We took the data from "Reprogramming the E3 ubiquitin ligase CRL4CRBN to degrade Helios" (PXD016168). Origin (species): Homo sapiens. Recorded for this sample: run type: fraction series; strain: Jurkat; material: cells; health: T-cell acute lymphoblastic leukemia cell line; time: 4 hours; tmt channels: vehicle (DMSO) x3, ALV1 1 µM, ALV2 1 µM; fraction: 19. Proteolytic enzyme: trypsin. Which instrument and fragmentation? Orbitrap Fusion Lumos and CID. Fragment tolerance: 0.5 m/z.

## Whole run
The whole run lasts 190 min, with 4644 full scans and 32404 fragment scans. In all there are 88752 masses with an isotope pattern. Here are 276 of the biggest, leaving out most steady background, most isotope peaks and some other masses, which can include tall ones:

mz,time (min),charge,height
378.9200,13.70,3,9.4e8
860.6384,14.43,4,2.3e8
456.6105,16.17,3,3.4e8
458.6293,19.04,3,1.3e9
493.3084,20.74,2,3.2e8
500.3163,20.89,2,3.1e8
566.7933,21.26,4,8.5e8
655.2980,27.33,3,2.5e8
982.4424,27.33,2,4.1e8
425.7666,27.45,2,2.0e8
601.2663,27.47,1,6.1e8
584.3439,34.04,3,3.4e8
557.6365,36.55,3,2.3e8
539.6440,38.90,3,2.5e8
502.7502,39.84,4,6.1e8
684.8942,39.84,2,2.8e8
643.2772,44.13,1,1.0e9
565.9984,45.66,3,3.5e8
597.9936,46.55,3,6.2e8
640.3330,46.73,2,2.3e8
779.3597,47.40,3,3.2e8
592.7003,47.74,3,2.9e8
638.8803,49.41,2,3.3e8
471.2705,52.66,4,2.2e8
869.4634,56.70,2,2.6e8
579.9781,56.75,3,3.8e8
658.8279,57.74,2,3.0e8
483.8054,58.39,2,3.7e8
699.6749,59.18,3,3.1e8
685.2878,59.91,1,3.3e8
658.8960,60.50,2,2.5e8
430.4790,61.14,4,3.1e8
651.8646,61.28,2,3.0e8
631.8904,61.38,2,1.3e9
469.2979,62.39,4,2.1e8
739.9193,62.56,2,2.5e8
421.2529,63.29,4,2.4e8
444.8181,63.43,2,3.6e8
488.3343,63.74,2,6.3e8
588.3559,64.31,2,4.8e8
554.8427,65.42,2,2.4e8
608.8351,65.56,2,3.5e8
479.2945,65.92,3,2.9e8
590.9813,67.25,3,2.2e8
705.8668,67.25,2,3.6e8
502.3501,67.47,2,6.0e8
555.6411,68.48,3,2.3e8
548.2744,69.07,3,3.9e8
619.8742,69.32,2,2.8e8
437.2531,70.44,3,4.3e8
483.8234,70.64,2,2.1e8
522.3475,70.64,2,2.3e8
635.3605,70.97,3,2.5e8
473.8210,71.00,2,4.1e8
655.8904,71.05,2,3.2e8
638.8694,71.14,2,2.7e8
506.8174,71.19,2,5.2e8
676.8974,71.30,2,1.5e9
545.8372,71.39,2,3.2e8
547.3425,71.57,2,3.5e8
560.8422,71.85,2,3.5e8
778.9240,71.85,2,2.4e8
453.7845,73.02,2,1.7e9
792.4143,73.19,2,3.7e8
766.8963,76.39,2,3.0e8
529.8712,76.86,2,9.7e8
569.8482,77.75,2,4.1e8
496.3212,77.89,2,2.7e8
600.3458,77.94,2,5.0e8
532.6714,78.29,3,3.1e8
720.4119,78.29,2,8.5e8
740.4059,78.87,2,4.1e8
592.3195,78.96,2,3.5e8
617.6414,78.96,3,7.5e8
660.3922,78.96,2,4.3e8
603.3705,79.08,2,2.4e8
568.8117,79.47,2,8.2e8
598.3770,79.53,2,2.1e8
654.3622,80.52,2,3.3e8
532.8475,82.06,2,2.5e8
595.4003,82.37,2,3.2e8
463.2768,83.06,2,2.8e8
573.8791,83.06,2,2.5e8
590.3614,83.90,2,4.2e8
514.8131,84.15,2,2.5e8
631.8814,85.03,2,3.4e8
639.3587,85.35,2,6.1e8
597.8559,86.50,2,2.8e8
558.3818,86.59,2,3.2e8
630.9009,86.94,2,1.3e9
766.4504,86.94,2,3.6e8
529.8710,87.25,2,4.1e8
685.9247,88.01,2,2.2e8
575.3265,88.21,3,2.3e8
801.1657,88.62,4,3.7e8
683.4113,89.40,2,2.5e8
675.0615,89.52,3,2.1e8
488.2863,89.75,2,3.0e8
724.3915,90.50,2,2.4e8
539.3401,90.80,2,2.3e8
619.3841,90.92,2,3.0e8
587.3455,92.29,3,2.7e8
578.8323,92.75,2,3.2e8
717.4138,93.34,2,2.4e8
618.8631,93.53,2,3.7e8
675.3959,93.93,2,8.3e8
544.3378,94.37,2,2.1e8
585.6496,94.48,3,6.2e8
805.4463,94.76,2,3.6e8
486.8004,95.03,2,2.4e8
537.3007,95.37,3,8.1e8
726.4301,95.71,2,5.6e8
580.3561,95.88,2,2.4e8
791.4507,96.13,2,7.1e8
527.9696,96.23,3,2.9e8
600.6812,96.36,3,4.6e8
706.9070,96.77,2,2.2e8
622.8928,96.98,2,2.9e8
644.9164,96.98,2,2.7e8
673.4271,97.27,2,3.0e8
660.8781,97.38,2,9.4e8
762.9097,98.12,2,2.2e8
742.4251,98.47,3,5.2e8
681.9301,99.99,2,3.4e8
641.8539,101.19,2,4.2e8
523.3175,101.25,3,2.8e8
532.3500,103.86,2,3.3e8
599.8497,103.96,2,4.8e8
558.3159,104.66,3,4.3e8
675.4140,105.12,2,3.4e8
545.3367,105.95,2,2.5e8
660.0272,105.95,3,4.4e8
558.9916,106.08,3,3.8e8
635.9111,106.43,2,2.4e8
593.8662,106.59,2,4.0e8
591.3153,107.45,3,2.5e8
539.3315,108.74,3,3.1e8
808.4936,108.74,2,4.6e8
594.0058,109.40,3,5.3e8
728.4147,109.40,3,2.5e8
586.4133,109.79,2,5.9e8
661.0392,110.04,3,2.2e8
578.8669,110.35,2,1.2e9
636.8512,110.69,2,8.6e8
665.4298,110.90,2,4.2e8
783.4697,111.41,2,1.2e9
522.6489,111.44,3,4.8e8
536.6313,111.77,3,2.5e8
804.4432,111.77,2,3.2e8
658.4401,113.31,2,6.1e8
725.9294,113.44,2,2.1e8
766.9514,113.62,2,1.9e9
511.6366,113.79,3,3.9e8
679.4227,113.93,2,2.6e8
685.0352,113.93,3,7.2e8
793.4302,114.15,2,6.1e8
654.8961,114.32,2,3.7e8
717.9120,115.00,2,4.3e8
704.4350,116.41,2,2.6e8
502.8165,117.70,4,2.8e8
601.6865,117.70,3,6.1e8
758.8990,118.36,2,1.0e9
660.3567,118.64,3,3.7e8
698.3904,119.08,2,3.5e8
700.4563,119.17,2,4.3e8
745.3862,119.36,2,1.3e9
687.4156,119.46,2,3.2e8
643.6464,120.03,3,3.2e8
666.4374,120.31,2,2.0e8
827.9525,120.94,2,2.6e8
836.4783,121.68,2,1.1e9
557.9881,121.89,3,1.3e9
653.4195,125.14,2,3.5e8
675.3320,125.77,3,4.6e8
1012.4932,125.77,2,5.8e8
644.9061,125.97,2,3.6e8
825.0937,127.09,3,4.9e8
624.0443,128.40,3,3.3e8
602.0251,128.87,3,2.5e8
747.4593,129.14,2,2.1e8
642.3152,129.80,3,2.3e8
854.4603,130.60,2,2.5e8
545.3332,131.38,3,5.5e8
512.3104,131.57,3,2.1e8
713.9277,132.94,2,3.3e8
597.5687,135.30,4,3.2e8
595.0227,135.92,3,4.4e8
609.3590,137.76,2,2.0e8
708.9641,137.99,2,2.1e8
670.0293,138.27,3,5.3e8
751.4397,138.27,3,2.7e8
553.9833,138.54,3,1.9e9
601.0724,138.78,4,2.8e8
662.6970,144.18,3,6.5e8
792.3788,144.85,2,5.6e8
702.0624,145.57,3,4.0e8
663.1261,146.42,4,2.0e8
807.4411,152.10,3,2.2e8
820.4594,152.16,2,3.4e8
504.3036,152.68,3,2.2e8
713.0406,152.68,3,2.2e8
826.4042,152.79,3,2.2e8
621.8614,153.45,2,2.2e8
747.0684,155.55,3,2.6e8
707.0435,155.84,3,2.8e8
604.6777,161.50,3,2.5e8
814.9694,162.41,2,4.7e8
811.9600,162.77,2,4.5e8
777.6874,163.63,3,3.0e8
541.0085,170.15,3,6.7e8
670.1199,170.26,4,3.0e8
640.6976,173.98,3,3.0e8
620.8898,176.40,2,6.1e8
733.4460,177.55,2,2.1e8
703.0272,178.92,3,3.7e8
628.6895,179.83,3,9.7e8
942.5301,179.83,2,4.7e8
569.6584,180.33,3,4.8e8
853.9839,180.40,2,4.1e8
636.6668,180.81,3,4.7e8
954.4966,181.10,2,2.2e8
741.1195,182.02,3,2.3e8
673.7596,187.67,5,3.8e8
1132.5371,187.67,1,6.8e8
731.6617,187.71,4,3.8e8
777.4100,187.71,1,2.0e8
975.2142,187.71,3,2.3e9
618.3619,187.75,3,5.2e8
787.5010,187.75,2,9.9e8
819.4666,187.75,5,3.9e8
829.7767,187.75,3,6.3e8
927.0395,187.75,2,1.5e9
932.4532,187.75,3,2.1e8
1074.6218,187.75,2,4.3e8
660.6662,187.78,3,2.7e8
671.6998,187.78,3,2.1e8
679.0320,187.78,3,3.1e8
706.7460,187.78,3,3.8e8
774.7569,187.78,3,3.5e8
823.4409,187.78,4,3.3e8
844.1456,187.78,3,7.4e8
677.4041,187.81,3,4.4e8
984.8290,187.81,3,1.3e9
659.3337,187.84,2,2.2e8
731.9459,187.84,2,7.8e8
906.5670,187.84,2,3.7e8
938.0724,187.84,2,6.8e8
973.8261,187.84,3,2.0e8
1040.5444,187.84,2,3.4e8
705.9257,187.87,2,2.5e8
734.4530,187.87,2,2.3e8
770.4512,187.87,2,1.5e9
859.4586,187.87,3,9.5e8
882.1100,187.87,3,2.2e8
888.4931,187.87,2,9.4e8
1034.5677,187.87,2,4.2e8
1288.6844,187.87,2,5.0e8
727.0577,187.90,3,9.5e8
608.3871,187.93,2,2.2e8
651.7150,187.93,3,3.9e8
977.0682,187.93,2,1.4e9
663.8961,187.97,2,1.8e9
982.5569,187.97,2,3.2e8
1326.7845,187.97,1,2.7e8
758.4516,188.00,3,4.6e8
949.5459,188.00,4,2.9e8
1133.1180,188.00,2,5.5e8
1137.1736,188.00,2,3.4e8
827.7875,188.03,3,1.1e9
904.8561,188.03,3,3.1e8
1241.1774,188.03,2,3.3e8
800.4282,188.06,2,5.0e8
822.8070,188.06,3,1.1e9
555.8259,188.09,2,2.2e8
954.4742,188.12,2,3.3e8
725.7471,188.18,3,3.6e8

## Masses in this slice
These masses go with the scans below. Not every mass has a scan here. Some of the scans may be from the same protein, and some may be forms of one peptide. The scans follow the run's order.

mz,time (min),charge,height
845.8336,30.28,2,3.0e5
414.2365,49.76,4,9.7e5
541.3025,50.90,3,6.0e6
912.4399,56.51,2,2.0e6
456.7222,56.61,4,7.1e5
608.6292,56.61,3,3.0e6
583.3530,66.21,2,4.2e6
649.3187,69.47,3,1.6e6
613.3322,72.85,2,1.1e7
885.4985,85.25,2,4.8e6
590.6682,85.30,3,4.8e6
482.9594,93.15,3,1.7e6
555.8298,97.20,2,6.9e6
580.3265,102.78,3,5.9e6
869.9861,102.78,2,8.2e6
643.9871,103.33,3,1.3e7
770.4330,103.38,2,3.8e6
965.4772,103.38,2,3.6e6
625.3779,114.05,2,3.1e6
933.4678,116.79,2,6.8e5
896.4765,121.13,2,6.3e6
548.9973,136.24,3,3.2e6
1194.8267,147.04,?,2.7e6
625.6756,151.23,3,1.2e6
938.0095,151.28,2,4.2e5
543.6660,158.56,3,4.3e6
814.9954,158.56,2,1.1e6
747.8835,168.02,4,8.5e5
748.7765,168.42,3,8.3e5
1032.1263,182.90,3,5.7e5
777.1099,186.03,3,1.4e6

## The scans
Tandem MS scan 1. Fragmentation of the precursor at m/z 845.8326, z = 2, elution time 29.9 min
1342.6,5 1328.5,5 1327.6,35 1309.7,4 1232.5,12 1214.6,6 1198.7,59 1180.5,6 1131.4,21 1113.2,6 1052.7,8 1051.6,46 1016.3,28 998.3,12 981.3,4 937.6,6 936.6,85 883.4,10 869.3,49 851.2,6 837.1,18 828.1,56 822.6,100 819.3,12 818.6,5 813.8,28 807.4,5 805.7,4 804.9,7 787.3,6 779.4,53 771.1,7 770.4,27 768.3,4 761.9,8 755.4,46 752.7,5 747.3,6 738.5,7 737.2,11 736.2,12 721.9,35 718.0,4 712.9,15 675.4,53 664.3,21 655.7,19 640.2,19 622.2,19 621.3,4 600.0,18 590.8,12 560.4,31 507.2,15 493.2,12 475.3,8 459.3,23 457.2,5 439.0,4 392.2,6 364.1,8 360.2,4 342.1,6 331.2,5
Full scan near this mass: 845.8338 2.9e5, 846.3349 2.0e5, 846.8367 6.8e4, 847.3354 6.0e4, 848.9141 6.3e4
Annotation: y3 364.1, y4 493.2, y5 640.2, y6 755.4, y7 869.3, y8 1016.3, y9 1131.4, y10 1232.5, b1 331.2, b2 459.3, b3 560.4, b4 675.4, b5 822.6, b6 936.6, b7 1051.6, b8 1198.7, b9 1327.6, y4-H2O 475.3, y5-H2O 622.2, y10-H2O 1214.6, y11-H2O 1342.6, b8-H2O 1180.5, b9-H2O 1309.7, p-H2O(2+) 837.1, b6 iso1 937.6, b7 iso1 1052.7, b9 iso1 1328.5
Candidates:
1) [TMT6plex]-TQTDFNDM[Oxidation]EDDD	very strong, 99%
From: Importin-5 (IPO5, O00410)

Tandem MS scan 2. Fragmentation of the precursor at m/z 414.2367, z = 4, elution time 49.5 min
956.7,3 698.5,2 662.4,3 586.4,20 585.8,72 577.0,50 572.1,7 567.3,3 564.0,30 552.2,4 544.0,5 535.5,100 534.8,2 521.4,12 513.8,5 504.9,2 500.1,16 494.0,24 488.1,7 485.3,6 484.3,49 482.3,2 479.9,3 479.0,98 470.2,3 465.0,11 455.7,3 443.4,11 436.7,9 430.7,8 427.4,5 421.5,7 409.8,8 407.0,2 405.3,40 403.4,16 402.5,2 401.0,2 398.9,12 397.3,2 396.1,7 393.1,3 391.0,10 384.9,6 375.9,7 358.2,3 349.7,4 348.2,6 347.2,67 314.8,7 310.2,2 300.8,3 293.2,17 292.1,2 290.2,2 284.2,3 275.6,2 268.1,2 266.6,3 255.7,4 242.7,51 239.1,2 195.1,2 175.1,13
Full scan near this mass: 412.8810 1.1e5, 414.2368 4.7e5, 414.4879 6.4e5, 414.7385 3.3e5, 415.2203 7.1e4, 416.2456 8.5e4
Annotation: y1 175.1, y2 290.2, y3 347.2, y4 484.3, y4(2+) 242.7, y5(2+) 293.2, y6(2+) 349.7, y10(2+) 513.8, b6(2+) 443.4, b7 956.7, b7(2+) 479.0, b8(2+) 535.5, b9(2+) 585.8, b10(3+) 436.7, b12(3+) 494.0, y5-H2O 567.3, b9-H2O(2+) 577.0, y4 iso1 485.3
Candidates:
1) [TMT6plex]-RLESLGALTHGDR	very strong, 99%
From: Protein strawberry notch homolog 1 (SBNO1, A3KN83) (or a close relative)

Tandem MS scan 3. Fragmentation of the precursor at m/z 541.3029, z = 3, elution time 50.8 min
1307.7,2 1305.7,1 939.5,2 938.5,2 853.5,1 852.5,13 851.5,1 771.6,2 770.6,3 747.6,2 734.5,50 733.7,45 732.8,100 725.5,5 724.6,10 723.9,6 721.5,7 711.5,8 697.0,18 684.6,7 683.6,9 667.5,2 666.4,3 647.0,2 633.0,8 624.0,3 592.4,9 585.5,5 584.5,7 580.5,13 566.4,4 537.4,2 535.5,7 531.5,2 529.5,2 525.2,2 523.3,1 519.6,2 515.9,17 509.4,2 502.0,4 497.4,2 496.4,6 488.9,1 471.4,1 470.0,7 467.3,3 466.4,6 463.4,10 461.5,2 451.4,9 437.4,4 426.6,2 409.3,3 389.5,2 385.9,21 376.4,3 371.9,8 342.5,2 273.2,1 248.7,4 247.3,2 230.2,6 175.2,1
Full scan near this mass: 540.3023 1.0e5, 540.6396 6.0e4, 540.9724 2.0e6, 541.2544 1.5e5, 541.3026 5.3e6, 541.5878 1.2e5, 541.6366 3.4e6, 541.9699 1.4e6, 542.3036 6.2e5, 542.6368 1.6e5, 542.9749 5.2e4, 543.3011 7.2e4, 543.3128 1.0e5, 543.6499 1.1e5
Annotation: y3 409.3, y4 466.4, y6 666.4, y8 852.5, b4 584.5, b5 683.6, b6 770.6, b6(2+) 385.9, b13(2+) 724.6, b4-H2O 566.4, b6 iso1 771.6, y8 iso1 853.5
Candidates:
1) [TMT6plex]-ALGLVSGQ[Deamidated]EAGPHR	strong, 85%
2) [TMT6plex]-ALGLVSGQEAGPHR isolated at M+1	very weak, 10%
From: Lysine-specific demethylase 5C (KDM5C, P41229)

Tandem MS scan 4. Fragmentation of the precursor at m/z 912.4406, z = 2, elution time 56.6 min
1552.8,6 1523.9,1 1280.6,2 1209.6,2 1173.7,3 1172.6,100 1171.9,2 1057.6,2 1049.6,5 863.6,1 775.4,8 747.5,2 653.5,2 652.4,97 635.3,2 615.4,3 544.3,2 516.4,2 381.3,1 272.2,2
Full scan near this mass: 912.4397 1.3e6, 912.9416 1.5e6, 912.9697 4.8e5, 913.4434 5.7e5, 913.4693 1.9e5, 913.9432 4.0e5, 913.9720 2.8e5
Annotation: y2 272.2, y6 652.4, y10 1049.6, y11 1209.6, y12 1280.6, b3 544.3, b4 615.4, b5 775.4, b8 1057.6, b9 1172.6, b13 1552.8, y6-NH3 635.3, a3 516.4, a5 747.5, y6 iso1 653.5, b9 iso1 1173.7
Candidates:
1) [TMT6plex]-AGWAC[Carbamidomethyl]PGQDPGPEPR	very strong, 99%
From: Actin-related protein 5 (ACTR5, Q9H9F9)

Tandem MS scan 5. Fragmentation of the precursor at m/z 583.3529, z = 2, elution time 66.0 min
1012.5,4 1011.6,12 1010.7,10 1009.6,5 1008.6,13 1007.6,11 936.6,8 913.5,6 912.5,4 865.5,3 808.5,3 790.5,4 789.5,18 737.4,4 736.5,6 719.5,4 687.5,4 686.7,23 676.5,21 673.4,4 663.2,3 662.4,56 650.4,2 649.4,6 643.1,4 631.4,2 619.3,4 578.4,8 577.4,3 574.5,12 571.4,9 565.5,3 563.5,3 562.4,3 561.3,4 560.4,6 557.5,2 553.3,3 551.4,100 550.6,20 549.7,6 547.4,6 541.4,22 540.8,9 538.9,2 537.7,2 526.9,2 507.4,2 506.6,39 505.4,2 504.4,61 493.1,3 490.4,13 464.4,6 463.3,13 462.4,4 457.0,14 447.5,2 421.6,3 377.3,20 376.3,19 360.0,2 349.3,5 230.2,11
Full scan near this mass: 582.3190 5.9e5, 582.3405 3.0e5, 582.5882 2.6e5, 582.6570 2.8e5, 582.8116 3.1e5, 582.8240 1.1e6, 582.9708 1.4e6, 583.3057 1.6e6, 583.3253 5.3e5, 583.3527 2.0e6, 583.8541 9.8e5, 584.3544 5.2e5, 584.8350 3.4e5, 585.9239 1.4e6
Annotation: y1 376.3, y2 447.5, y3 504.4, y4 619.3, y5 676.5, y6 789.5, b1 377.3, b2 490.4, b3 547.4, b4 662.4, b5 719.5, b6 790.5, a1 349.3, a2 462.4, p-H2O(2+) 574.5, y3 iso1 505.4, b4 iso1 663.2
Candidates:
1) [TMT6plex]-FIGDGAK[TMT6plex]	very strong, 99%
From: 26S proteasome regulatory subunit 6A (PSMC3, P17980)

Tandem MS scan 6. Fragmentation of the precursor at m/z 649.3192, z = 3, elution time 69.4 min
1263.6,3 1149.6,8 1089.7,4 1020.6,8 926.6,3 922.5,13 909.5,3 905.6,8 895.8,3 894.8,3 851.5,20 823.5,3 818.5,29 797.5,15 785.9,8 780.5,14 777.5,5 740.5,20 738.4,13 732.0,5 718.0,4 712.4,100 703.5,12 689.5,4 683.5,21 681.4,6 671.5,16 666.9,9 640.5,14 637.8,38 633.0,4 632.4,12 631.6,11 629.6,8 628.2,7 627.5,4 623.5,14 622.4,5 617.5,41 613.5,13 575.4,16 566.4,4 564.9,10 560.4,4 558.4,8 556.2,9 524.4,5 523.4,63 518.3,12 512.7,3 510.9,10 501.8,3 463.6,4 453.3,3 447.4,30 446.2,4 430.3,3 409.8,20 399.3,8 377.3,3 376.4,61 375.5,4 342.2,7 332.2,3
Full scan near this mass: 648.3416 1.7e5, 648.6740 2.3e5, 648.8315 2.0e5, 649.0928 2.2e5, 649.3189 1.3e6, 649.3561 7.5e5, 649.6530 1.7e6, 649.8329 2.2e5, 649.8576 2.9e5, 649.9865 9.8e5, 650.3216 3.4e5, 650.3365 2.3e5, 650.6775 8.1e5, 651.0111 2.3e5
Annotation: y1 376.4, y2 523.4, y3 683.5, y3(2+) 342.2, y4 797.5, y4(2+) 399.3, y5 926.6, y7(2+) 564.9, y11(2+) 823.5, b2 430.3, b3 558.4, b4 671.5, b5 818.5, b5(2+) 409.8, b6 905.6, b6(2+) 453.3, b7 1020.6, b7(2+) 510.9, b8 1149.6, b8(2+) 575.4, b9 1263.6, b9(2+) 632.4, b10(2+) 712.4, b11(2+) 785.9, y4-NH3 780.5, y5-NH3 909.5, b8-H2O(2+) 566.4, b9-H2O(2+) 623.5, b10-H2O(2+) 703.5, y1 iso1 377.3, y2 iso1 524.4
Candidates:
1) [TMT6plex]-AEQLM[Oxidation]SDENC[Carbamidomethyl]FK[TMT6plex]	very strong, 99%
From: Paired amphipathic helix protein Sin3a (SIN3A, Q96ST3)

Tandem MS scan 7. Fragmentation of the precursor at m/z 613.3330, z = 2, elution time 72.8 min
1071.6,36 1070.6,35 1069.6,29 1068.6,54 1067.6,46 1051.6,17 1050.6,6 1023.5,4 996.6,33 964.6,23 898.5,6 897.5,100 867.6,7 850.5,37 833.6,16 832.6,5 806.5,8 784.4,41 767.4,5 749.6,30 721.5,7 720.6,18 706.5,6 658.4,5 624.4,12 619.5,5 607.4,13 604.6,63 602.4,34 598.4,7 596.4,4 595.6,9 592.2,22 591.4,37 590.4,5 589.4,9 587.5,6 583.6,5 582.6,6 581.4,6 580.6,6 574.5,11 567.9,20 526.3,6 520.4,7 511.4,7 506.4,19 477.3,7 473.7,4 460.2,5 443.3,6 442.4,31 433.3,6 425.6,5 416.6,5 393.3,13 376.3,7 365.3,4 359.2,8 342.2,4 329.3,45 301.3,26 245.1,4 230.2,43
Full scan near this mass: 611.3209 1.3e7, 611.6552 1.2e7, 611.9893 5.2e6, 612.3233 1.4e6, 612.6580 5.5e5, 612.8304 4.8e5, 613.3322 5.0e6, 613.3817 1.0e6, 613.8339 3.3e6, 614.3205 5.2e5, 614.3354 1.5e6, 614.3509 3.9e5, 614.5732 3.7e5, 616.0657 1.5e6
Annotation: y3 376.3, y4 477.3, y5 624.4, y6 784.4, y7 897.5, b1 329.3, b2 442.4, b3 602.4, b4 749.6, b5 850.5, b6 964.6, b7 1051.6, y2-NH3 245.1, y3-NH3 359.2, y4-NH3 460.2, y5-NH3 607.4, y6-NH3 767.4, b5-H2O 832.6, a1 301.3, a3 574.5, p-H2O(2+) 604.6, b2 iso1 443.3, y7 iso1 898.5
Candidates:
1) [TMT6plex]-VLC[Carbamidomethyl]FTNSR	very strong, 99%
From: ATP-dependent RNA helicase DDX51 (DDX51, Q8N8A6)

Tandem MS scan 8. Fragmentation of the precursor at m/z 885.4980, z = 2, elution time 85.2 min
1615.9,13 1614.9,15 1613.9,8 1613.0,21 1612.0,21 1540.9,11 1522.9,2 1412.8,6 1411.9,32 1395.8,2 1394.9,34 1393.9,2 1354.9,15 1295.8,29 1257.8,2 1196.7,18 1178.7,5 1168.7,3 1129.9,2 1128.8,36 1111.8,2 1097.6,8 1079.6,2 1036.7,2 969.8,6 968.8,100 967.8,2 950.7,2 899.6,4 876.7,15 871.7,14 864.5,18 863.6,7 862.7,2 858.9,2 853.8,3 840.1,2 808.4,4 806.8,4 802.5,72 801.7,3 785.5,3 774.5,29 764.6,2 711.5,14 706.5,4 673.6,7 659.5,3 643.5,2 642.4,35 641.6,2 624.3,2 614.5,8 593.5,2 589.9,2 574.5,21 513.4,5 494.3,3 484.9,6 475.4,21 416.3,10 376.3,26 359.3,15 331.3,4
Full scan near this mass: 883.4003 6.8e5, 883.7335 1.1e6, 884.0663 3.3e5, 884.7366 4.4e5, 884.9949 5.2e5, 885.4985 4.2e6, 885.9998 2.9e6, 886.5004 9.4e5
Annotation: y1 376.3, y2 475.4, y3 574.5, y4 673.6, y6 871.7, y7 968.8, y7(2+) 484.9, y8 1128.8, y9 1257.8, y10 1354.9, y11 1411.9, y11(2+) 706.5, b1 359.3, b2 416.3, b3 513.4, b4 642.4, b5 802.5, b6 899.6, b8 1097.6, b9 1196.7, b10 1295.8, b11 1394.9, y6-H2O 853.8, y7-H2O 950.7, y8-NH3 1111.8, y11-H2O 1393.9, b4-H2O 624.3, b5-NH3 785.5, b8-H2O 1079.6, b9-H2O 1178.7, a1 331.3, a4 614.5, a5 774.5, a9 1168.7, p-H2O(2+) 876.7, b4 iso1 643.5, y7 iso1 969.8, y8 iso1 1129.9, b11 iso1 1395.8, y11 iso1 1412.8
Candidates:
1) [TMT6plex]-EGPEC[Carbamidomethyl]PPTVVVK[TMT6plex]	very strong, 99%
From: Lysine-specific demethylase 5C (KDM5C, P41229)

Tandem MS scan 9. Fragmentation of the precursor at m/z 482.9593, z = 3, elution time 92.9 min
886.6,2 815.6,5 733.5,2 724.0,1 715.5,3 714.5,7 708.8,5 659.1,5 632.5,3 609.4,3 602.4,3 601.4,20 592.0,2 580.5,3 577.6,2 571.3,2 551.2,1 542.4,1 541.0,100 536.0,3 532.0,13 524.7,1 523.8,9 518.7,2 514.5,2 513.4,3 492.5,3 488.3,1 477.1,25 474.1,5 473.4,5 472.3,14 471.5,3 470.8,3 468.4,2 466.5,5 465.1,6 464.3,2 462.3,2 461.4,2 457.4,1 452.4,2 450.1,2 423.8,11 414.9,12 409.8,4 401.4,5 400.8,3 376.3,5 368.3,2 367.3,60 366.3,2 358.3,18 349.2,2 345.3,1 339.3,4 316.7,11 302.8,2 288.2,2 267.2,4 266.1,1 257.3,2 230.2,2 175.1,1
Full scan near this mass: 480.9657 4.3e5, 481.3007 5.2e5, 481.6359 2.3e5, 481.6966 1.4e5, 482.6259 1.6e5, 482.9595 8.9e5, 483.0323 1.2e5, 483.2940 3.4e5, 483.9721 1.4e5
Annotation: y2 288.2, y3 401.4, y4 472.3, y5 601.4, y6 714.5, y7 815.6, y8 886.6, y9(2+) 492.5, y10(2+) 541.0, b2 464.3, b4 632.5, b4(2+) 316.7, b5 733.5, b6(2+) 423.8, b8(2+) 523.8, b9(2+) 580.5, y10-H2O(2+) 532.0, b6-H2O(2+) 414.9, a1 339.3, b1 or b5(2+) 367.3, p-H2O(3+) 477.1, y4 iso1 473.4, y5 iso1 602.4
Candidates:
1) [TMT6plex]-HPPATLEAIIR	very strong, 99%
From: Lysine-specific demethylase 5C (KDM5C, P41229) (or a close relative)

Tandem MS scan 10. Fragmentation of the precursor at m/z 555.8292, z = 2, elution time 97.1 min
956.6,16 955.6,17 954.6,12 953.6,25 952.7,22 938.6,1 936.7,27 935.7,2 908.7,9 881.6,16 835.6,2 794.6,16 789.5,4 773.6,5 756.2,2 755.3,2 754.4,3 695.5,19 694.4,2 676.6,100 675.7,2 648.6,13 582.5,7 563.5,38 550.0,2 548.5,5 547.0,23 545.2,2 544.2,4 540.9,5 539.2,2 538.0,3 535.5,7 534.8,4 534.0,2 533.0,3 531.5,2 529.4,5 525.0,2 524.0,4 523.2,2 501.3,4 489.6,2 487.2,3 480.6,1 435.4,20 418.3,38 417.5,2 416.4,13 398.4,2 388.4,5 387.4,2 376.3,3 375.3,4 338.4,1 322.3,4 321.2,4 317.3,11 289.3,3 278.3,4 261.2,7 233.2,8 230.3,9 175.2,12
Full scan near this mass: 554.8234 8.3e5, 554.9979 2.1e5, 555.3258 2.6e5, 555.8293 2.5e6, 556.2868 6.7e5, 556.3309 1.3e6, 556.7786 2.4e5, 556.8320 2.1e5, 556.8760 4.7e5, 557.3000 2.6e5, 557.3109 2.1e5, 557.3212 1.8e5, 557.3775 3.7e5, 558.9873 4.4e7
Annotation: y1 175.2, y3 435.4, y4 548.5, y5 695.5, y6 794.6, b1 317.3, b2 416.4, b3 563.5, b4 676.6, b5 773.6, b6 936.7, y2-NH3 321.2, y3-NH3 418.3, y4-NH3 531.5, b2-H2O 398.4, a1 289.3, a2 388.4, a3 535.5, a4 648.6, a6 908.7, p-H2O(2+) 547.0, b2 iso1 417.5
Candidates:
1) [TMT6plex]-SVFIPYR	very strong, 99%
From: Kinesin-like protein KIF14 (KIF14, Q15058)

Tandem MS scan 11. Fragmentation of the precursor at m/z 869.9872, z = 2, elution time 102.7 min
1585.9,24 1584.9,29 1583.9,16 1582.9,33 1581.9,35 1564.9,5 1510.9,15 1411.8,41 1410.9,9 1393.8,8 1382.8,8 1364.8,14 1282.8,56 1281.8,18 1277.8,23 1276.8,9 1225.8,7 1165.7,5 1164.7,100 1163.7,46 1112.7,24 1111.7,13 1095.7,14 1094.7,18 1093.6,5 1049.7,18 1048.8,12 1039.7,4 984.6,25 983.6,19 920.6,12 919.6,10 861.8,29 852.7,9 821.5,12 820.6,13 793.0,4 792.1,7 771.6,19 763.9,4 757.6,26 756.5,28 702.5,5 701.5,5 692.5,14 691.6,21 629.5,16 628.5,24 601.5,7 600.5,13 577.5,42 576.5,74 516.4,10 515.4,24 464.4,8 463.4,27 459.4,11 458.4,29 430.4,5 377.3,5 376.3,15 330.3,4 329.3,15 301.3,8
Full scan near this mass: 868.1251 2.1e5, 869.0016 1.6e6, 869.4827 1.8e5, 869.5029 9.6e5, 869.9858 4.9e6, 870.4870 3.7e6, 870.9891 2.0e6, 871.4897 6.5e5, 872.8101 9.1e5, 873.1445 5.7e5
Annotation: y1 376.3, y2 463.4, y3 576.5, y4 691.6, y5 820.6, y6 983.6, y7 1111.7, y9 1281.8, y10 1410.9, b1 329.3, b2 458.4, b3 515.4, b4 628.5, b5 756.5, b6 919.6, b7 1048.8, b8 1163.7, b9 1276.8, y7-H2O 1093.6, y7-NH3 1094.7, y10-NH3 1393.8, a1 301.3, a2 430.4, a4 600.5, y1 iso1 377.3, b2 iso1 459.4, y2 iso1 464.4, b3 iso1 516.4, y7-NH3 iso1 1095.7
Candidates:
1) [TMT6plex]-VEGIQYEDISK[TMT6plex]	very strong, 99%
From: DNA/RNA-binding protein KIN17 (KIN, O60870)

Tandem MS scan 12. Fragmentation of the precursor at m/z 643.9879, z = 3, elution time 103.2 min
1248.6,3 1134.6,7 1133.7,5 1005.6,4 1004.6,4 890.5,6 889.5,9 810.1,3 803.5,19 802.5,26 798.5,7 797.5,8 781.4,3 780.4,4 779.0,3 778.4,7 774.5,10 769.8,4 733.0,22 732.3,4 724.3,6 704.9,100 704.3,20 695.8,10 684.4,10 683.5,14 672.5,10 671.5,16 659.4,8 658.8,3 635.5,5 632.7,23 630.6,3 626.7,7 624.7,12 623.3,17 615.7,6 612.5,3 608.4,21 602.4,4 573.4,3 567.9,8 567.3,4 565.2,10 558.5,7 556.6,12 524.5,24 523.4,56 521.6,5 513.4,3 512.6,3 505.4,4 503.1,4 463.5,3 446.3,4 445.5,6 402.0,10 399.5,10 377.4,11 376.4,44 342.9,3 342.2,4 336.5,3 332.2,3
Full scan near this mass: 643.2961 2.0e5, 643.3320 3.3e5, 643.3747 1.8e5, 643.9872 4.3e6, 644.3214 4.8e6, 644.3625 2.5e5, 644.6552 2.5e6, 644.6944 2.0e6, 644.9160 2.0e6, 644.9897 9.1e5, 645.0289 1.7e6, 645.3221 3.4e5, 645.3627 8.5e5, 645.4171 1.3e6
Compared with scan 6, this peptide measures about 15.99 Da lighter. Recurring here: scan 6's b4, y1, y2, y3, y3(2+), y4, y4(2+) and y7(2+). Shifted by that mass, divided by the ion's charge: scan 6's b5 to 802.5, b5(2+) to 402.0, b6 to 889.5, b7 to 1004.6, b8 to 1133.7.
Annotation: y1 376.4, y2 523.4, y3 683.5, y3(2+) 342.2, y4 797.5, y4(2+) 399.5, y6(2+) 521.6, y7(2+) 565.2, y8(2+) 630.6, b4 671.5, b5 802.5, b5(2+) 402.0, b6 889.5, b7 1004.6, b8 1133.7, b8(2+) 567.3, b9(2+) 624.7, b10(2+) 704.3, y2-H2O 505.4, y4-NH3 780.4, a5 774.5, y1 iso1 377.4, y2 iso1 524.5
Candidates:
1) [TMT6plex]-AEQLMSDENC[Carbamidomethyl]FK[TMT6plex]	very strong, 99%
From: Paired amphipathic helix protein Sin3a (SIN3A, Q96ST3)

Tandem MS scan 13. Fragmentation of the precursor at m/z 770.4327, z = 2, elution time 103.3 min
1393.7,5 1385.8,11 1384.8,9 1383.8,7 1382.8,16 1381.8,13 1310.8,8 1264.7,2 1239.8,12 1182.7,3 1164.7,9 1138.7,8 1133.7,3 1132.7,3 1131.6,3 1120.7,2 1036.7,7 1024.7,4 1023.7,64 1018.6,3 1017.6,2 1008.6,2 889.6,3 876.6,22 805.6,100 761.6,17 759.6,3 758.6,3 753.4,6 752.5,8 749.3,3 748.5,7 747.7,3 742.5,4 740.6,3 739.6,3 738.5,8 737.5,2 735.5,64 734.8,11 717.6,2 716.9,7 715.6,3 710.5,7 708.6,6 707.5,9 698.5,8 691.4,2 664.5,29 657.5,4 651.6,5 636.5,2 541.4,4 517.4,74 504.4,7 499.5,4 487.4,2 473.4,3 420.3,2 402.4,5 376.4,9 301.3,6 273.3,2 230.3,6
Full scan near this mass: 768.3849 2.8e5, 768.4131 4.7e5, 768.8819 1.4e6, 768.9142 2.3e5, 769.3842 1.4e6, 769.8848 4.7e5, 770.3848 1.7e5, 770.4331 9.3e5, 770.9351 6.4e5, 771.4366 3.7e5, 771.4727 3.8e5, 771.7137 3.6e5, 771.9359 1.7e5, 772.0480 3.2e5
Annotation: y1 376.4, y2 504.4, y3 651.6, y4 708.6, y5 805.6, y6 876.6, y7 1023.7, y8 1138.7, y9 1239.8, b1 301.3, b2 402.4, b3 517.4, b4 664.5, b5 735.5, b7 889.6, b8 1036.7, b9 1164.7, y2-NH3 487.4, y4-NH3 691.4, y8-H2O 1120.7, b3-H2O 499.5, b5-H2O 717.6, b8-H2O 1018.6, a1 273.3, a4 636.5, a5 707.5, a8 1008.6, p-H2O(2+) 761.6, y7 iso1 1024.7
Candidates:
1) [TMT6plex]-ATDFAPGFQK[TMT6plex]	very strong, 99%
From: Importin-5 (IPO5, O00410)

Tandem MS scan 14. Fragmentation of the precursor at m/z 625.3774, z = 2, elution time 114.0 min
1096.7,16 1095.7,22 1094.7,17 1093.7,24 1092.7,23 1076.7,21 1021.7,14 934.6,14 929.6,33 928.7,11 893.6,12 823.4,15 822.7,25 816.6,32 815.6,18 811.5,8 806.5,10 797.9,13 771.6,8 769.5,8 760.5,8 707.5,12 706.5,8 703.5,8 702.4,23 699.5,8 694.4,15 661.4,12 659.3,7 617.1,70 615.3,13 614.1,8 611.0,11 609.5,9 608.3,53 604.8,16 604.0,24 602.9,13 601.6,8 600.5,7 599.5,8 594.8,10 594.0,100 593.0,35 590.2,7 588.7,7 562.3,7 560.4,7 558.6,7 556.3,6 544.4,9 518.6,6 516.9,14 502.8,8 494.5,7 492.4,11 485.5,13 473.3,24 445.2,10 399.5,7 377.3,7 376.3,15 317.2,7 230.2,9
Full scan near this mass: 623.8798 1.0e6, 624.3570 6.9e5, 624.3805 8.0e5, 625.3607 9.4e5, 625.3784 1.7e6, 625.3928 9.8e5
Annotation: y6 706.5, b1 317.2, b2 445.2, b3 544.4, b4 601.6, b5 702.4, b6 815.6, b7 928.7, b5 iso1 703.5
Candidates:
1) [TMT6plex]-SQVGTLLFR	strong, 90%
From: M-phase inducer phosphatase 2 (CDC25B, P30305)

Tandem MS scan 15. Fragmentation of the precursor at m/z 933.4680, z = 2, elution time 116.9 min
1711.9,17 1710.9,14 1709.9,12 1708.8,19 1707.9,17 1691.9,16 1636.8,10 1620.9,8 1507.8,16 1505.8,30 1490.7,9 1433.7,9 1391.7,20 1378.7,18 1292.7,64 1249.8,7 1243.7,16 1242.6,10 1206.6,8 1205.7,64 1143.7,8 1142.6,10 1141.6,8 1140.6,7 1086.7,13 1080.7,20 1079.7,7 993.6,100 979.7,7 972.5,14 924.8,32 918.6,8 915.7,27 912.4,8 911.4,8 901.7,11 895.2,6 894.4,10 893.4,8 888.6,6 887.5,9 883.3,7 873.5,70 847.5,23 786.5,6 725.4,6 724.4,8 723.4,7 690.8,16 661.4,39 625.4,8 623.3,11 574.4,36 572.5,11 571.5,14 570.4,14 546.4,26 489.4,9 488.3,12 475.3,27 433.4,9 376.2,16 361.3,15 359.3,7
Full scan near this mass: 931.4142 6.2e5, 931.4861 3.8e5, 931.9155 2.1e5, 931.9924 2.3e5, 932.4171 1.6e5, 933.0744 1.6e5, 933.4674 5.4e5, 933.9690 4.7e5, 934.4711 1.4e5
Annotation: y3 359.3, y4 488.3, y7 894.4, y8 993.6, y10 1205.7, y11 1292.7, y12 1391.7, y13 1505.8, b1 361.3, b2 475.3, b3 574.4, b4 661.4, b6 873.5, b7 972.5, b8 1086.7, b9 1249.8, b10 1378.7, b11 1507.8, b12 1620.9, b13 1691.9, b11-NH3 1490.7, a3 546.4, p-H2O(2+) 924.8, y10 iso1 1206.6
Candidates:
1) [TMT6plex]-MNVSPDVNYEELAR	very strong, 99%
From: 26S proteasome regulatory subunit 6A (PSMC3, P17980)

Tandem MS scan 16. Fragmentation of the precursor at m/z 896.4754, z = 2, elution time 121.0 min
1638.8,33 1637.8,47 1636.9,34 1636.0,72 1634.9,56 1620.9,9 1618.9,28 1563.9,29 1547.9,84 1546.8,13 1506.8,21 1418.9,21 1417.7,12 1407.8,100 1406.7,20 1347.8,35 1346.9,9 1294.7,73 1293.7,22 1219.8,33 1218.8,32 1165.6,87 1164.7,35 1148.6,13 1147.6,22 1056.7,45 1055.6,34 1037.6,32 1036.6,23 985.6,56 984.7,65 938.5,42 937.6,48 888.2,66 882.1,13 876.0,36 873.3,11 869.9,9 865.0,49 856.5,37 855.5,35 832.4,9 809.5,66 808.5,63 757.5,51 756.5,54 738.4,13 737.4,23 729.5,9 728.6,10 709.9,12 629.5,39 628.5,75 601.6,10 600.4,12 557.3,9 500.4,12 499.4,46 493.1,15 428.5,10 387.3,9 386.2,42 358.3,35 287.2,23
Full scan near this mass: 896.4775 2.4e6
Annotation: y6 737.4, y7 808.5, y8 937.6, y9 1036.6, y10 1164.7, y11 1293.7, y12 1406.7, b1 287.2, b2 386.2, b3 499.4, b4 628.5, b5 756.5, b6 855.5, b7 984.7, b8 1055.6, b9 1218.8, b10 1346.9, b11 1417.7, b12 1546.8, y5-NH3 557.3, y10-NH3 1147.6, a2 358.3, a4 600.4, a5 728.6, b2 iso1 387.3, b3 iso1 500.4, b4 iso1 629.5, y10-NH3 iso1 1148.6
Candidates:
1) [TMT6plex]-GVLEQVEAYQAEAR	very strong, 99%
From: Lysine-specific demethylase 5C (KDM5C, P41229)

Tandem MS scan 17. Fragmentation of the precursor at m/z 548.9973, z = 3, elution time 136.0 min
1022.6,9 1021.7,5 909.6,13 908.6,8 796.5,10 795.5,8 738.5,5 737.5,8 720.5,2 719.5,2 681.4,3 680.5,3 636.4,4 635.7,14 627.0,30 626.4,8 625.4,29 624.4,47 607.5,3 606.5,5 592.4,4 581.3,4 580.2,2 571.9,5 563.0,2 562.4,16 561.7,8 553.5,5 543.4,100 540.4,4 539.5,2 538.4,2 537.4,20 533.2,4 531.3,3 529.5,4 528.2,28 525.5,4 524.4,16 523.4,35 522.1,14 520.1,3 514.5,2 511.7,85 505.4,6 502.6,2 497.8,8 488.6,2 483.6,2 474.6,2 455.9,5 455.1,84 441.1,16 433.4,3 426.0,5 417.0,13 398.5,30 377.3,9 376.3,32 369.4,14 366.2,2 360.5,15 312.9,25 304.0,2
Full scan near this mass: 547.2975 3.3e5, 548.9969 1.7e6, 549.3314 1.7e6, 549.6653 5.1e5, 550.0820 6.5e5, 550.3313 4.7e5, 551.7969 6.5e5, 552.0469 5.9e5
Annotation: y1 376.3, y2 523.4, y3 624.4, y3(2+) 312.9, y4 737.5, y4(2+) 369.4, y5(2+) 426.0, b3 581.3, b4 680.5, b5 795.5, b5(2+) 398.5, b6 908.6, b6(2+) 455.1, b7 1021.7, b7(2+) 511.7, b9(2+) 635.7, y4-H2O 719.5, y5-H2O(2+) 417.0, p-H2O(3+) 543.4, y1 iso1 377.3, y2 iso1 524.4
Candidates:
1) [TMT6plex]-HTIVDILTM[Oxidation]K[TMT6plex]	very strong, 99%
From: Cytoskeleton-associated protein 2 (CKAP2, Q8WWK9)

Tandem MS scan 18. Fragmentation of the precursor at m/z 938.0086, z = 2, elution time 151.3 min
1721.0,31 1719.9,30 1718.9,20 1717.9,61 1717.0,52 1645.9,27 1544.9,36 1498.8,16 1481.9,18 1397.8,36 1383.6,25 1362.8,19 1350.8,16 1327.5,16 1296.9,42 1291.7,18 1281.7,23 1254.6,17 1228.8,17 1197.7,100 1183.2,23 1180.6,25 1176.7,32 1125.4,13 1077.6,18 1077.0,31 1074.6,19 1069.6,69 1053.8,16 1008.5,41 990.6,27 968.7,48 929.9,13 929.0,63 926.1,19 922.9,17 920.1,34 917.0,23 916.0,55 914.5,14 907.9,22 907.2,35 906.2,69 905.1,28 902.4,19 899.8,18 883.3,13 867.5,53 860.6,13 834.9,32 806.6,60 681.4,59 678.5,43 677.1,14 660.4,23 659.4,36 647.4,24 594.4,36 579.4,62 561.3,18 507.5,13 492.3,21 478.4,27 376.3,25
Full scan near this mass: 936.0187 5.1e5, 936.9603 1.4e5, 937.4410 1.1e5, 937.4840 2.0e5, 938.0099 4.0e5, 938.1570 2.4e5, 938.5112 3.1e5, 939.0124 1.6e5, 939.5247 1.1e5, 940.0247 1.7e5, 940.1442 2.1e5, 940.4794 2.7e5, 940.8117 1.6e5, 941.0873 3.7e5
Annotation: y1 376.3, y2 507.5, y3 594.4, y4 681.4, y5 867.5, y6 968.7, y7 1069.6, y8 1197.7, y9 1296.9, y10 1397.8, y11 1544.9, b2 478.4, b3 579.4, b4 678.5, b5 806.6, b7 1008.5, b9 1281.7, y8-NH3 1180.6, b3-H2O 561.3, b7-H2O 990.6, b8-H2O 1176.7, b10-H2O 1350.8, b11-H2O 1481.9, p-H2O(2+) 929.0
Candidates:
1) [TMT6plex]-TFTVQTTWSSMK[TMT6plex]	very strong, 99%
From: Kinesin-like protein KIF14 (KIF14, Q15058)

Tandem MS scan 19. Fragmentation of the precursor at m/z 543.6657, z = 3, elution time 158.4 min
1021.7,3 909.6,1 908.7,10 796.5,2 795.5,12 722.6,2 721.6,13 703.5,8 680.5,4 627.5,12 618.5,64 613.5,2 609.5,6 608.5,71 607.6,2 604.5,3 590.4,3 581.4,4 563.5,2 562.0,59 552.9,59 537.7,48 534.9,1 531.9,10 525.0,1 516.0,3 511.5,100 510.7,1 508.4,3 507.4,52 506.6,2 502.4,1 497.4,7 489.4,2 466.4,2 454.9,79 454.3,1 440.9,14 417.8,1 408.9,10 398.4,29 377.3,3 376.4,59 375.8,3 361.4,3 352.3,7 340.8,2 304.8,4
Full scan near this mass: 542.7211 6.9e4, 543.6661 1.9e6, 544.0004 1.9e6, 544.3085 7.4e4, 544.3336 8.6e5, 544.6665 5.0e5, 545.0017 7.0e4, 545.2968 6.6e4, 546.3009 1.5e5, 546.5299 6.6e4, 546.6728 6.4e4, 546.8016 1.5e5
Compared with scan 17, this peptide measures about 15.99 Da lighter. Shared peaks include scan 17's b4, b5, b5(2+), b6, b6(2+), b7, b7(2+) and y1. Shifted by that mass, divided by the ion's charge: that scan's b9(2+) to 627.5, y2 to 507.4, y3 to 608.5, y3(2+) to 304.8, y4 to 721.6.
Annotation: y1 376.4, y2 507.4, y3 608.5, y3(2+) 304.8, y4 721.6, y4(2+) 361.4, b4 680.5, b4(2+) 340.8, b5 795.5, b5(2+) 398.4, b6 908.7, b6(2+) 454.9, b7 1021.7, b7(2+) 511.5, b8(2+) 562.0, b9(2+) 627.5, y3-H2O 590.4, y4-H2O 703.5, y5-H2O(2+) 408.9, y6-H2O(2+) 466.4, y7-H2O(2+) 516.0, b8-H2O(2+) 552.9, b9-H2O(2+) 618.5, p-H2O(3+) 537.7, y1 iso1 377.3, y2 iso1 508.4, y3 iso1 609.5, y4 iso1 722.6, b5 iso1 796.5, b6 iso1 909.6
Candidates:
1) [TMT6plex]-HTIVDILTMK[TMT6plex]	very strong, 99%
From: Cytoskeleton-associated protein 2 (CKAP2, Q8WWK9)

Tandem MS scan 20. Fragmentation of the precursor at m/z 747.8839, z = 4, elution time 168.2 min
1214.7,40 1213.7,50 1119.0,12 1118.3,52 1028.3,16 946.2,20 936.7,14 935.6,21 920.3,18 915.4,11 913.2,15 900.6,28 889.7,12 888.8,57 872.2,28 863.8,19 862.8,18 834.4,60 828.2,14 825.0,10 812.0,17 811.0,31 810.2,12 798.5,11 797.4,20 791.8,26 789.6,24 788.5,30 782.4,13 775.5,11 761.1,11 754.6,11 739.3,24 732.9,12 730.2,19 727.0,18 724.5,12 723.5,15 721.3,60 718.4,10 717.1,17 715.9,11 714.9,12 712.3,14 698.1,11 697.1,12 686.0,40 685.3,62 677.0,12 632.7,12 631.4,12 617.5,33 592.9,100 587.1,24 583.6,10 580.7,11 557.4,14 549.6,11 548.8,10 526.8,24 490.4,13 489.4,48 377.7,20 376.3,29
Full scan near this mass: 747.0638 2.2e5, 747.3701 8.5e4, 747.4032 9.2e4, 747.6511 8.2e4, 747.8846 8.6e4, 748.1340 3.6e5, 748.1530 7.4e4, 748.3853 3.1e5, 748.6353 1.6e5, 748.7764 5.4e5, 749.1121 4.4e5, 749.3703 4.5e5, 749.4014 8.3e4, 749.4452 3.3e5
Annotation: y1 376.3, y2 489.4, y3 617.5, y4 754.6, y11(2+) 721.3, y14(2+) 888.8, y15(2+) 946.2, b3 557.4, b5 788.5, b6 935.6, b8 1213.7, b18(2+) 1118.3, b20(3+) 834.4, y2 iso1 490.4, b6 iso1 936.7, b8 iso1 1214.7
Candidates:
1) [TMT6plex]-VLDC[Carbamidomethyl]AFYDPTHAWSGGLDHQLK[TMT6plex]	very strong, 99%
From: Mitotic checkpoint protein BUB3 (BUB3, O43684)

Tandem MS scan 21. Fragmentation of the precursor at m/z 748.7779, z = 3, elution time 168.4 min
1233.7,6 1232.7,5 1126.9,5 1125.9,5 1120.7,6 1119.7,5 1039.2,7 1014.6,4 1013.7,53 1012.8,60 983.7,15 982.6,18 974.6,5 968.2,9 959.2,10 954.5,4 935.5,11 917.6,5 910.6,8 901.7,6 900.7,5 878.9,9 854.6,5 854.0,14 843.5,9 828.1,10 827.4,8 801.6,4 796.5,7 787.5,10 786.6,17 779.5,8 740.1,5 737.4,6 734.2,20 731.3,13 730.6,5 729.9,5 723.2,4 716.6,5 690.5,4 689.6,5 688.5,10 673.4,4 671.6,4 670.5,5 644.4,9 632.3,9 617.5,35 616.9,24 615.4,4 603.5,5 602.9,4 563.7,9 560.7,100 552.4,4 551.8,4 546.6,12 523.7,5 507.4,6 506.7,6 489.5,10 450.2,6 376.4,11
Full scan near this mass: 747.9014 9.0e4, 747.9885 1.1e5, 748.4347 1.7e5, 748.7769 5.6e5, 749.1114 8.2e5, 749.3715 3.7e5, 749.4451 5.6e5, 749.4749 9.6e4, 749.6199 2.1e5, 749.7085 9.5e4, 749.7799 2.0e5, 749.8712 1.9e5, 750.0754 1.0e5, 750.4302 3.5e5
Annotation: y1 376.4, y2 489.5, y4 688.5, y5 801.6, y7 1012.8, y8 1125.9, y8(2+) 563.7, y9(2+) 632.3, b4 673.4, b7 982.6, b8 1119.7, b9 1232.7, b9(2+) 616.9, b14(2+) 878.9, y4-H2O 670.5, b8(2+) or y3 560.7, b5 or y12(2+) 786.6, y4 iso1 689.6
Candidates:
1) [TMT6plex]-EAENIPVHLPNIQALK[TMT6plex]	very strong, 99%
From: Lysine-specific demethylase 5C (KDM5C, P41229)

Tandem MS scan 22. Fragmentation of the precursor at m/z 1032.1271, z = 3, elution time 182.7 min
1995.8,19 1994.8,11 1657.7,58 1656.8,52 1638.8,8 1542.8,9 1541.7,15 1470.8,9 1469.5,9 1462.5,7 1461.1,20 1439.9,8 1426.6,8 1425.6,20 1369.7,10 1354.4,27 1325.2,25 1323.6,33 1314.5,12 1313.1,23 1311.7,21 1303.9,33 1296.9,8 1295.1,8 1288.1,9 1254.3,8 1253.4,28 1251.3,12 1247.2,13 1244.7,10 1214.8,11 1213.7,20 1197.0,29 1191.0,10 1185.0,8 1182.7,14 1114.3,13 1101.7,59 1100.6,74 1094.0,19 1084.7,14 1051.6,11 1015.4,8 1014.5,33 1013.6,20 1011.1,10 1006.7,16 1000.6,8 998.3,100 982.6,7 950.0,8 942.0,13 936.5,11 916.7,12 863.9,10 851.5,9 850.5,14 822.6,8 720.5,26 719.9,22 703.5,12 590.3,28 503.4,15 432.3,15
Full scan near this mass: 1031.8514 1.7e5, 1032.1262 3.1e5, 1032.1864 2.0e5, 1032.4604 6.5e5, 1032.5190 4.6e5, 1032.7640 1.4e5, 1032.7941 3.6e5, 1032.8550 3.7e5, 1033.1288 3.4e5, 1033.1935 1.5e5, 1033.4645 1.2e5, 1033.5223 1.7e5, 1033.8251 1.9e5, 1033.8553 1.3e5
Compared with scan 1, this peptide measures about 1403.71 Da heavier. Shared peaks include that scan's b5, b6 and b7.
Annotation: y3 432.3, y4 503.4, y5 590.3, y6 703.5, y7 850.5, y8 1013.6, y9 1100.6, y10 1213.7, y12(2+) 719.9, b5 822.6, b6 936.5, b7 1051.6, b8 1182.7, b9 1311.7, b11 1541.7, b12 1656.8, b15 1994.8, b15(2+) 998.3, b19(2+) 1253.4, b20(2+) 1296.9, b22(2+) 1425.6, b23(2+) 1461.1, b12-H2O 1638.8, b17-H2O(2+) 1114.3, y7 iso1 851.5, y9 iso1 1101.7, y10 iso1 1214.8, b11 iso1 1542.8, b12 iso1 1657.7
Candidates:
1) [TMT6plex]-TQTDFNDMEDDDPQISYM[Oxidation]ISAWAR	very strong, 99%
From: Importin-5 (IPO5, O00410)

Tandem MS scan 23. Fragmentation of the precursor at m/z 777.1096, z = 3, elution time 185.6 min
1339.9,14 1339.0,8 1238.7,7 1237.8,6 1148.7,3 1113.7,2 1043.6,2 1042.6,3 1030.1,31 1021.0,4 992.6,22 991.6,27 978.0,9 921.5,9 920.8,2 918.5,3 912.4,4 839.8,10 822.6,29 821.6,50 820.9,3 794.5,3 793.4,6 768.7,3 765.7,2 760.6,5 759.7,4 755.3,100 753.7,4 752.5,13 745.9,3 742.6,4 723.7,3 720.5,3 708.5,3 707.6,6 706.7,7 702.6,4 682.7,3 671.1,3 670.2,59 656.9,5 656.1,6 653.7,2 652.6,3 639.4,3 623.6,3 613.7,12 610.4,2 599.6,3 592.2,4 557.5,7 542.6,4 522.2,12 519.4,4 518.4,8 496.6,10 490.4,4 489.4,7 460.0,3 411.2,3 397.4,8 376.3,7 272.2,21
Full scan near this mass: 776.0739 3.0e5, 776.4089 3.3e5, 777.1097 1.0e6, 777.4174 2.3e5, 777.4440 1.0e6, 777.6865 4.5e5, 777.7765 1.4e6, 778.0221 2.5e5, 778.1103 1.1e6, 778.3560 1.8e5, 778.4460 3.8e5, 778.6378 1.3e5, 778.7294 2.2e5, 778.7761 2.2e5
Annotation: y2 272.2, y7 793.4, y7(2+) 397.4, y9 991.6, y9(2+) 496.6, y13(2+) 706.7, y14(2+) 755.3, b5 821.6, b6 918.5, b6(2+) 460.0, b9(2+) 613.7, b10 1339.0, b10(2+) 670.2, y7 iso1 794.5, b5 iso1 822.6, y9 iso1 992.6
Candidates:
1) [TMT6plex]-DLHILPPPLIPTPPPDDPR	strong, 90%
From: Sorting nexin-15 (SNX15, Q9NRS6)

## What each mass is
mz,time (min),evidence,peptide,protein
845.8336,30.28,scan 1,[TMT6plex]-TQTDFNDM[Oxidation]EDDD,IPO5
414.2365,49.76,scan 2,[TMT6plex]-RLESLGALTHGDR,SBNO1 (or a close relative)
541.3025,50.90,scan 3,[TMT6plex]-ALGLVSGQ[Deamidated]EAGPHR,KDM5C
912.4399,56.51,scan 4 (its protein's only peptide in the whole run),[TMT6plex]-AGWAC[Carbamidomethyl]PGQDPGPEPR,ACTR5 (rests on one peptide)
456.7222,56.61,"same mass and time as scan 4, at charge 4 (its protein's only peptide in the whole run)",[TMT6plex]-AGWAC[Carbamidomethyl]PGQDPGPEPR,ACTR5 (rests on one peptide)
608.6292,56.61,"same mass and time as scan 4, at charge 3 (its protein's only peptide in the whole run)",[TMT6plex]-AGWAC[Carbamidomethyl]PGQDPGPEPR,ACTR5 (rests on one peptide)
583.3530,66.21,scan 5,[TMT6plex]-FIGDGAK[TMT6plex],PSMC3
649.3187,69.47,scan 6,[TMT6plex]-AEQLM[Oxidation]SDENC[Carbamidomethyl]FK[TMT6plex],SIN3A
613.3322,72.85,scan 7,[TMT6plex]-VLC[Carbamidomethyl]FTNSR,DDX51
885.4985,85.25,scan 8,[TMT6plex]-EGPEC[Carbamidomethyl]PPTVVVK[TMT6plex],KDM5C
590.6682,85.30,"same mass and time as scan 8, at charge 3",[TMT6plex]-EGPEC[Carbamidomethyl]PPTVVVK[TMT6plex],KDM5C
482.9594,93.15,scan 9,[TMT6plex]-HPPATLEAIIR,KDM5C (or a close relative)
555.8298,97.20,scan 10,[TMT6plex]-SVFIPYR,KIF14
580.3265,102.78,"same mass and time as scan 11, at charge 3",[TMT6plex]-VEGIQYEDISK[TMT6plex],KIN
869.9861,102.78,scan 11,[TMT6plex]-VEGIQYEDISK[TMT6plex],KIN
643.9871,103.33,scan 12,[TMT6plex]-AEQLMSDENC[Carbamidomethyl]FK[TMT6plex],SIN3A
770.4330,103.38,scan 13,[TMT6plex]-ATDFAPGFQK[TMT6plex],IPO5
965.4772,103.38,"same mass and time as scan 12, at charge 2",[TMT6plex]-AEQLMSDENC[Carbamidomethyl]FK[TMT6plex],SIN3A
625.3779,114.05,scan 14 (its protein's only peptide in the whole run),[TMT6plex]-SQVGTLLFR,CDC25B (rests on one peptide)
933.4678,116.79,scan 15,[TMT6plex]-MNVSPDVNYEELAR,PSMC3
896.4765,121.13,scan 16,[TMT6plex]-GVLEQVEAYQAEAR,KDM5C
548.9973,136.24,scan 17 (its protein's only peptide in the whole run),[TMT6plex]-HTIVDILTM[Oxidation]K[TMT6plex],CKAP2 (rests on one peptide)
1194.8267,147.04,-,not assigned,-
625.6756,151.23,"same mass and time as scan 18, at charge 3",[TMT6plex]-TFTVQTTWSSMK[TMT6plex],KIF14
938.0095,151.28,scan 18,[TMT6plex]-TFTVQTTWSSMK[TMT6plex],KIF14
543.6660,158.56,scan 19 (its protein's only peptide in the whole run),[TMT6plex]-HTIVDILTMK[TMT6plex],CKAP2 (rests on one peptide)
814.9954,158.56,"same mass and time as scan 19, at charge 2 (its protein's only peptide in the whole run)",[TMT6plex]-HTIVDILTMK[TMT6plex],CKAP2 (rests on one peptide)
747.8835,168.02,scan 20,[TMT6plex]-VLDC[Carbamidomethyl]AFYDPTHAWSGGLDHQLK[TMT6plex],BUB3
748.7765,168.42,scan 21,[TMT6plex]-EAENIPVHLPNIQALK[TMT6plex],KDM5C
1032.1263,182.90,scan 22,[TMT6plex]-TQTDFNDMEDDDPQISYM[Oxidation]ISAWAR,IPO5
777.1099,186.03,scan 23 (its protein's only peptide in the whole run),[TMT6plex]-DLHILPPPLIPTPPPDDPR,SNX15 (rests on one peptide)

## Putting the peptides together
- Scans 1, 13 and 22: 3 peptides of Importin-5 (IPO5, O00410). These scans cover residues 427-436 and 587-610 of its 1097 residues.
- Scans 3, 8, 9, 16 and 21: 5 peptides of Lysine-specific demethylase 5C (KDM5C, P41229). These scans cover residues 263-274, 829-842, 875-888 and 997-1023 of its 1560 residues. 1 of the peptides could also come from a close relative.
- Scans 5 and 15: 2 peptides of 26S proteasome regulatory subunit 6A (PSMC3, P17980). These scans cover residues 260-266 and 373-386 of its 439 residues.
- Scans 10 and 18: 2 peptides of Kinesin-like protein KIF14 (KIF14, Q15058). These scans cover residues 648-654 and 1078-1089 of its 1648 residues.